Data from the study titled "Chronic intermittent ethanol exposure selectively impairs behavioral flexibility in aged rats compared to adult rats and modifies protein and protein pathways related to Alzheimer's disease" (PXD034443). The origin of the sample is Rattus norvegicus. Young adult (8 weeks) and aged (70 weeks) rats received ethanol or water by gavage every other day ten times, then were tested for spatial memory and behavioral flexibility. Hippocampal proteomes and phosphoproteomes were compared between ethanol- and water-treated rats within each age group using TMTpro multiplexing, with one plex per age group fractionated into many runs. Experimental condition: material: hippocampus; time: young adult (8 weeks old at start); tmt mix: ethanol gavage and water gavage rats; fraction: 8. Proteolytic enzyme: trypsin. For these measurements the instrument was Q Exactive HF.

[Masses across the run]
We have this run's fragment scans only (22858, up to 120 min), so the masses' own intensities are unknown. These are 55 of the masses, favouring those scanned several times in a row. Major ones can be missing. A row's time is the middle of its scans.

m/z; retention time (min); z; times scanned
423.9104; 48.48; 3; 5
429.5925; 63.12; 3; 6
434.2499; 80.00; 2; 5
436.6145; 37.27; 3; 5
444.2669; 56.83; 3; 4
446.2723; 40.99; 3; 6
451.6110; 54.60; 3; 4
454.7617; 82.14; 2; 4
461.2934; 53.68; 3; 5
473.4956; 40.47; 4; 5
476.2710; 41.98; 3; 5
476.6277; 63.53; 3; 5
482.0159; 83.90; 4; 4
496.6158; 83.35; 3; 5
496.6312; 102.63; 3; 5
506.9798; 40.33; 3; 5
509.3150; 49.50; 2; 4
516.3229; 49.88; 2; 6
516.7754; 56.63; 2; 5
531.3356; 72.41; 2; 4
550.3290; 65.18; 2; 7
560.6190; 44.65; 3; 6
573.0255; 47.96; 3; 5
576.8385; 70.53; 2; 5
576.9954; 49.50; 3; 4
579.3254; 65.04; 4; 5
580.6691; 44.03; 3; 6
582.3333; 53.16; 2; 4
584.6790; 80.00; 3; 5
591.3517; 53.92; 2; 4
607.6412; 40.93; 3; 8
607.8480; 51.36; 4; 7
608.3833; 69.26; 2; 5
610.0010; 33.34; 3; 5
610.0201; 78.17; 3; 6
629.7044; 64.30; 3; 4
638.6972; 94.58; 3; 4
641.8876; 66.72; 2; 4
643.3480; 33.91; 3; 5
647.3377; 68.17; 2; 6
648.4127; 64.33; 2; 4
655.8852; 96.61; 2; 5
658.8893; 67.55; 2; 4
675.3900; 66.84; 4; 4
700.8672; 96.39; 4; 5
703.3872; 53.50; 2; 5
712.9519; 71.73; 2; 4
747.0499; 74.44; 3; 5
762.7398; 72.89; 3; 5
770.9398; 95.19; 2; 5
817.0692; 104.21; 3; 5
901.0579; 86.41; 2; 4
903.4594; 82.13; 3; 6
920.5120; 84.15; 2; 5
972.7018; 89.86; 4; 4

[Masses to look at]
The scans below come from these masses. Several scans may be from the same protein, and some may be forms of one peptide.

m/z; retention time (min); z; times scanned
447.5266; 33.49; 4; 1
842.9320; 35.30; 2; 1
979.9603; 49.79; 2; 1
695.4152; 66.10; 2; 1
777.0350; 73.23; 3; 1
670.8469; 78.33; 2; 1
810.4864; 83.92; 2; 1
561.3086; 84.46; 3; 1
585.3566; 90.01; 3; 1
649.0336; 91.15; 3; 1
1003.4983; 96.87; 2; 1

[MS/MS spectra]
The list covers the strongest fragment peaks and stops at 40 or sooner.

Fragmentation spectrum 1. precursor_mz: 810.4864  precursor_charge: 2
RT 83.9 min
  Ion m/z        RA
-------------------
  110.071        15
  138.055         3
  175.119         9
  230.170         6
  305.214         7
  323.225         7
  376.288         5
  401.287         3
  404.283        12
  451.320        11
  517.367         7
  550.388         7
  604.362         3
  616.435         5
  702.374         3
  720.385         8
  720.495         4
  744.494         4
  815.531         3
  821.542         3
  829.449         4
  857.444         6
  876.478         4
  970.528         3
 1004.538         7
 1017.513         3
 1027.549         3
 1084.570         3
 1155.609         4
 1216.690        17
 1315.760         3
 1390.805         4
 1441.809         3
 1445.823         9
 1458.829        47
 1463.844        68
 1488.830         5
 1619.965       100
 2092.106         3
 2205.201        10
What each peak is:
y1 175.119
y3 401.287
y8 876.478
y9 1004.538
y11 1216.690
b1 404.283
b2 517.367
b3 616.435
b4 744.494
b5 815.531
a1 376.288
parent 1619.965
cleaved tag 305.214
Best match: [+304.2071]-VIVQASTSELLR
Estimated probability: 99%
Source protein: Cyclin-dependent kinase 5 activator 1 (Cdk5r1, P61810)

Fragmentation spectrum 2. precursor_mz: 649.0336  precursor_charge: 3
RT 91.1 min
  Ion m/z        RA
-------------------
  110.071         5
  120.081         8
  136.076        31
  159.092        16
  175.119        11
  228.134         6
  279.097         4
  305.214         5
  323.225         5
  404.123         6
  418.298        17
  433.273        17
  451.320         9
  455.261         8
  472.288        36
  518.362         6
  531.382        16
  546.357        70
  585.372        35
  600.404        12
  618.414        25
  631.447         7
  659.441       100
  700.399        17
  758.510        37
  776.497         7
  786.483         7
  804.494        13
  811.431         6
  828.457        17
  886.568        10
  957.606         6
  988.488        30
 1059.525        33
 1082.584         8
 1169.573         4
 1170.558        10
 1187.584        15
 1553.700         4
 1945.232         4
What each peak is:
y1 175.119
y4 472.288
y5 585.372
y6 700.399
y7 828.457
y8 988.488
y9 1059.525
y10 1187.584
b2 433.273
b3 546.357
b4 659.441
b5 758.510
b6 886.568
b7 957.606
y4-NH3 455.261
y4-NH3++ 228.134
y7-NH3 811.431
y10-H2O 1169.573
y10-NH3 1170.558
a3 518.362
a4 631.447
internal C[+57.0215]QD 404.123
cleaved tag 305.214
Best match: [+304.2071]-GALLVQAC[+57.0215]QDLPSIR
Estimated probability: 99%
Source protein: RNA polymerase II-associated protein 1 (Rpap1, Q3T1I9)

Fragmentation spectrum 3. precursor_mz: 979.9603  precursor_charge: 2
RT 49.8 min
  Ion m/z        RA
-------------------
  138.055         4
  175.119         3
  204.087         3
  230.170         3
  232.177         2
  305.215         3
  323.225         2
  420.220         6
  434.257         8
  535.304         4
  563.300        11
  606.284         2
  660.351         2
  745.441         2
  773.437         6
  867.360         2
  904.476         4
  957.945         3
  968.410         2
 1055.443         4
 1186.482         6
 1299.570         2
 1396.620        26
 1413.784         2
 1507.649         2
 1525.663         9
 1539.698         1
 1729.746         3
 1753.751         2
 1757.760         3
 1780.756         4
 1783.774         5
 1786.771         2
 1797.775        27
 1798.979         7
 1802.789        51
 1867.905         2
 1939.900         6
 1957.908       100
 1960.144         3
What each peak is:
y1 175.119
y4 420.220
y6 606.284
y8 867.360
y9 968.410
y10 1055.443
y11 1186.482
y12 1299.570
y13 1396.620
y14 1525.663
b1 434.257
b2 563.300
b3 660.351
b4 773.437
b5 904.476
b11 1539.698
y14-H2O 1507.649
a2 535.304
a4 745.441
cleaved tag 305.215
Best match: [+304.2071]-EEPIMSTC[+57.0215]TGESGTR
Estimated probability: 99%
Source protein: RNA polymerase II-associated protein 1 (Rpap1, Q3T1I9)

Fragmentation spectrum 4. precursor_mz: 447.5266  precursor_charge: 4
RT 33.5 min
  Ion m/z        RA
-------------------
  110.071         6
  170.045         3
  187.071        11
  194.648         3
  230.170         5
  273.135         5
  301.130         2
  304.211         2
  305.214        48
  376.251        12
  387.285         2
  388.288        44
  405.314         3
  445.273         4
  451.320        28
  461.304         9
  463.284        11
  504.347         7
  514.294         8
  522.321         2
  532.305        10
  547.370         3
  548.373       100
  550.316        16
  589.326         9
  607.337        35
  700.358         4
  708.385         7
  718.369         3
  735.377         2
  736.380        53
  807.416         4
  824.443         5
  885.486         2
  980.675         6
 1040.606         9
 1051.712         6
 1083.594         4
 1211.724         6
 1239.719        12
What each peak is:
y1 451.320
y2 548.373
y3 980.675
y4 1051.712
b1 376.251
b2 463.284
b3 550.316
b4 607.337
b5 736.380
b6 807.416
b7 1239.719
b2-H2O 445.273
b3-H2O 532.305
b4-H2O 589.326
b5-H2O 718.369
a3 522.321
a5 708.385
a7 1211.724
internal GE 187.071
internal AK[+304.2071] 504.347
cleaved tag 305.214
Best match: [+304.2071]-ASSGEAK[+304.2071]PK[+304.2071]
Estimated probability: 99%
Source protein: a variant or close relative of Histone H1.4 (H1-4, P15865)

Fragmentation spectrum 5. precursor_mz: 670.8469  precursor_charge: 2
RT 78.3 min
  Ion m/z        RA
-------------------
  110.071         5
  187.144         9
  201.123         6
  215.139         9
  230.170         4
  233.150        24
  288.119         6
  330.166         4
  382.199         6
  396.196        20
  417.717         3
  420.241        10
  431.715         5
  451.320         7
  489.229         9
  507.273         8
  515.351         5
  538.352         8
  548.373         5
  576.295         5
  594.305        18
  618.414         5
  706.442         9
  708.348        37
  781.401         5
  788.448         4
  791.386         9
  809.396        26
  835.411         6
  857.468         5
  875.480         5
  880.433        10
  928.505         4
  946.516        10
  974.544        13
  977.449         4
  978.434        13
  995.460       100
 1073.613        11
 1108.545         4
What each peak is:
y2 233.150
b1 420.241
b2 507.273
b3 594.305
b4 708.348
b5 809.396
b6 880.433
b7 995.460
b8 1108.545
y2-H2O 215.139
b3-H2O 576.295
b5-H2O 791.386
b7-H2O 977.449
b7-NH3 978.434
a5 781.401
internal TAD 288.119
internal DIT 330.166
Best match: [+304.2071]-N[+0.9840]SSNTADITI
Estimated probability: 99%
Source protein: Cell cycle control protein 50A (Tmem30a, Q6AY41)

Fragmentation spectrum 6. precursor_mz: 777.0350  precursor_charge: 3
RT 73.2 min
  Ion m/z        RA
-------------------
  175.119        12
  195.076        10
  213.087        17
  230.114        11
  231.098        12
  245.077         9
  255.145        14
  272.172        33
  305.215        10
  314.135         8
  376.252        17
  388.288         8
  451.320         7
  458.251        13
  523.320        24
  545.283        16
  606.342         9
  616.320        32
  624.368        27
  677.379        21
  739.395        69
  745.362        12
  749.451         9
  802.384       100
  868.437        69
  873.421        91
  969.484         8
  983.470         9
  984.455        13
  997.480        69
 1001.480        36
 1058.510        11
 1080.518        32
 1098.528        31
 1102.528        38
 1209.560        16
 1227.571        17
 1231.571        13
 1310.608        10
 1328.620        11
What each peak is:
y1 175.119
y2 272.172
y3 458.251
y4 545.283
y5 616.320
y6 745.362
y7 802.384
y8 873.421
y9 1001.480
y10 1102.528
y11 1231.571
b1 376.252
b2 523.320
b3 624.368
b4 739.395
b5 868.437
b6 997.480
b7 1098.528
b8 1227.571
b9 1328.620
y2-NH3 255.145
y9-H2O 983.470
y9-NH3 984.455
b7-H2O 1080.518
b8-H2O 1209.560
b9-H2O 1310.608
a6 969.484
internal ET-H2O 213.087
internal TQ 230.114
internal ET 231.098
internal DE 245.077
cleaved tag 305.215
Best match: [+304.2071]-AFTDEETETQAGEASWPR
Estimated probability: 99%
Source protein: DM1 locus, WD repeat containing (Dmwd, F1M3D2)

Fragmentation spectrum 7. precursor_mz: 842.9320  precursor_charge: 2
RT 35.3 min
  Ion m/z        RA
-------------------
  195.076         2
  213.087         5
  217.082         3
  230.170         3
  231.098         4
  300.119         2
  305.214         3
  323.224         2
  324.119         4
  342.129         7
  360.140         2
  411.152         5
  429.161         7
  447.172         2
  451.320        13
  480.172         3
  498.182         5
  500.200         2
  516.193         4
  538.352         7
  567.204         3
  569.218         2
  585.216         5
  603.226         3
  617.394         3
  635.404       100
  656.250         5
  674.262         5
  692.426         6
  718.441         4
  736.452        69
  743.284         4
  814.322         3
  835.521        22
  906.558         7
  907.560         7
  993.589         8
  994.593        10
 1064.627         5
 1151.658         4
What each peak is:
y1 451.320
y2 538.352
y3 635.404
y4 736.452
y5 835.521
y6 906.558
y7 993.589
y8 1064.627
y9 1151.658
b2 231.098
b3 360.140
b4 447.172
y3-H2O 617.394
y4-H2O 718.441
b2-H2O 213.087
b3-H2O 342.129
b4-H2O 429.161
b5-H2O 516.193
b6-H2O 603.226
b7-H2O 674.262
internal ES 217.082
cleaved tag 305.214
y6 13C 907.560
Best match: ETESSSASAVTPSK[+304.2071]
Estimated probability: 99%
Source protein: Ubiquitin carboxyl-terminal hydrolase (Usp14, Q5U2N2)

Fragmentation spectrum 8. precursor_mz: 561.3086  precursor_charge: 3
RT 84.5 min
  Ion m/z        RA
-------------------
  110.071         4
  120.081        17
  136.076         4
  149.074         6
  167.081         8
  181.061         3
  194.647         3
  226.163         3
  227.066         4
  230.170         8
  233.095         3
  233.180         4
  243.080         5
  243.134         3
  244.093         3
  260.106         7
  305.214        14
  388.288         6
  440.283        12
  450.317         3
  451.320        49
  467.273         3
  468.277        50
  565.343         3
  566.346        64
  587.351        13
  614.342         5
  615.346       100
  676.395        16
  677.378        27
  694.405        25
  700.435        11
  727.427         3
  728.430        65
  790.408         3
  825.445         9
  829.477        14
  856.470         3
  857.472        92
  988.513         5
What each peak is:
y1 451.320
y1++ 226.163
y2 566.346
y3 694.405
y4 825.445
b1 468.277
b2 615.346
b3 728.430
b4 857.472
b5 988.513
y3-H2O 676.395
y3-NH3 677.378
a1 440.283
a2 587.351
a3 700.435
a4 829.477
internal LE 243.134
internal QD 244.093
internal MQ 260.106
immonium F 120.081
immonium Y 136.076
cleaved tag 305.214
Best match: [+304.2071]-YFLEMQDK[+304.2071]
Estimated probability: 99%
Source protein: non-specific serine/threonine protein kinase (Mast3, A0A8I6A5R8)

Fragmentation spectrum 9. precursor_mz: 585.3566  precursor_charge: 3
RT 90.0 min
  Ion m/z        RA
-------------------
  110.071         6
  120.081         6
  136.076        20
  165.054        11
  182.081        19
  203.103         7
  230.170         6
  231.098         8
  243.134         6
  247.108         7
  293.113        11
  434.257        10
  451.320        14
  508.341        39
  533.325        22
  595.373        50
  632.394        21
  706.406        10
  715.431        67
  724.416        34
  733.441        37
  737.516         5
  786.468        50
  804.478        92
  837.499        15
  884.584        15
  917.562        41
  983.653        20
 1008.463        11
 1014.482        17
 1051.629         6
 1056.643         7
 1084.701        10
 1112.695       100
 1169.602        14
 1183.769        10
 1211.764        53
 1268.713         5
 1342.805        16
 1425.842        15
What each peak is:
y1 451.320
y2 508.341
y3 595.373
y4 724.416
y5 837.499
b1 434.257
b2 533.325
b3 632.394
b4 733.441
b5 804.478
b6 917.562
y4-H2O 706.406
b4-H2O 715.431
b5-H2O 786.468
internal IE 243.134
Best match: [+304.2071]-EVVTAIIESGK[+304.2071]
Estimated probability: 99%
Source protein: LanC-like protein 2 (Lancl2, F7EU69)

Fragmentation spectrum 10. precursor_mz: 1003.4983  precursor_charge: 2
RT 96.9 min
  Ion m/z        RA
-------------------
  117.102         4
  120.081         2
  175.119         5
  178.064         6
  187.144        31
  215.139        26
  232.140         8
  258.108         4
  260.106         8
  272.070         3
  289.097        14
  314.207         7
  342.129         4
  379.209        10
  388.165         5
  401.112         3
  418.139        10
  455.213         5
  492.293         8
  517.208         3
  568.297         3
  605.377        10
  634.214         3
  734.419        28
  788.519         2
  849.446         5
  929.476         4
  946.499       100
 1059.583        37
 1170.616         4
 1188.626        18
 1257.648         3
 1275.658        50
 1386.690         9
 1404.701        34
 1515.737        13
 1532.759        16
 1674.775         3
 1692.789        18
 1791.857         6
What each peak is:
y1 175.119
y2 232.140
y3 379.209
y4 492.293
y5 605.377
y6 734.419
y7 849.446
y8 946.499
y9 1059.583
y10 1188.626
y11 1275.658
y12 1404.701
y13 1532.759
y14 1692.789
y15 1791.857
b2 215.139
b3 314.207
y8-NH3 929.476
y10-H2O 1170.616
y11-H2O 1257.648
y12-H2O 1386.690
y13-NH3 1515.737
y14-H2O 1674.775
a2 187.144
internal QE 258.108
internal VC[+57.0215] 260.106
internal C[+57.0215]Q 289.097
internal PDE 342.129
internal VC[+57.0215]Q 388.165
internal C[+57.0215]QE 418.139
internal ELPD 455.213
internal VC[+57.0215]QE 517.208
internal PDELL 568.297
immonium F 120.081
Best match: TIVC[+57.0215]QESELPDELLFGR
Estimated probability: 99%
Source protein: LanC-like protein 2 (Lancl2, F7EU69)

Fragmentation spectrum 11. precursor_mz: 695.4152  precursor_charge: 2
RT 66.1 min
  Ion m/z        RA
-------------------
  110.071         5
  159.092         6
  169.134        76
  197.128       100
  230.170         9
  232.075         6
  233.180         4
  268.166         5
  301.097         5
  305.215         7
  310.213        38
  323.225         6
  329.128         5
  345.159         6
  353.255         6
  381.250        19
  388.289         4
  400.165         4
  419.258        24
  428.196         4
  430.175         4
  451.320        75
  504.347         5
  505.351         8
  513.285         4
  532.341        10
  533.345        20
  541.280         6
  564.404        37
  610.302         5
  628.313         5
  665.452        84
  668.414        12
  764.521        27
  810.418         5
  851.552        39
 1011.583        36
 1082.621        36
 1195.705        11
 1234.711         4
What each peak is: none
Best match: unknown

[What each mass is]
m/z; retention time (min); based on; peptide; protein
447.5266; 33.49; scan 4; [+304.2071]-ASSGEAK[+304.2071]PK[+304.2071]; a variant or close relative of H1-4
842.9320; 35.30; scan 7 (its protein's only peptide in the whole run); ETESSSASAVTPSK[+304.2071]; Usp14 (rests on one peptide)
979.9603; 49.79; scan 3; [+304.2071]-EEPIMSTC[+57.0215]TGESGTR; Rpap1
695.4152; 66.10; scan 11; unassigned; -
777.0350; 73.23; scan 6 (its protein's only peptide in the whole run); [+304.2071]-AFTDEETETQAGEASWPR; Dmwd (rests on one peptide)
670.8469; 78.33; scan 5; [+304.2071]-N[+0.9840]SSNTADITI; Tmem30a
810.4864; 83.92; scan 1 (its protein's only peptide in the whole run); [+304.2071]-VIVQASTSELLR; Cdk5r1 (rests on one peptide)
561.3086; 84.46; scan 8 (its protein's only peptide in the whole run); [+304.2071]-YFLEMQDK[+304.2071]; Mast3 (rests on one peptide)
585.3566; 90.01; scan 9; [+304.2071]-EVVTAIIESGK[+304.2071]; Lancl2
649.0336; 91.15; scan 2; [+304.2071]-GALLVQAC[+57.0215]QDLPSIR; Rpap1
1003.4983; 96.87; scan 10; TIVC[+57.0215]QESELPDELLFGR; Lancl2

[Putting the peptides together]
- Scans 2 and 3: 2 peptides of RNA polymerase II-associated protein 1 (Rpap1, Q3T1I9). These scans cover residues 292-306 and 1049-1063 of its 1400 residues.
- Scans 9 and 10: 2 peptides of LanC-like protein 2 (Lancl2, F7EU69). These scans cover residues 204-220 and 246-256 of its 470 residues.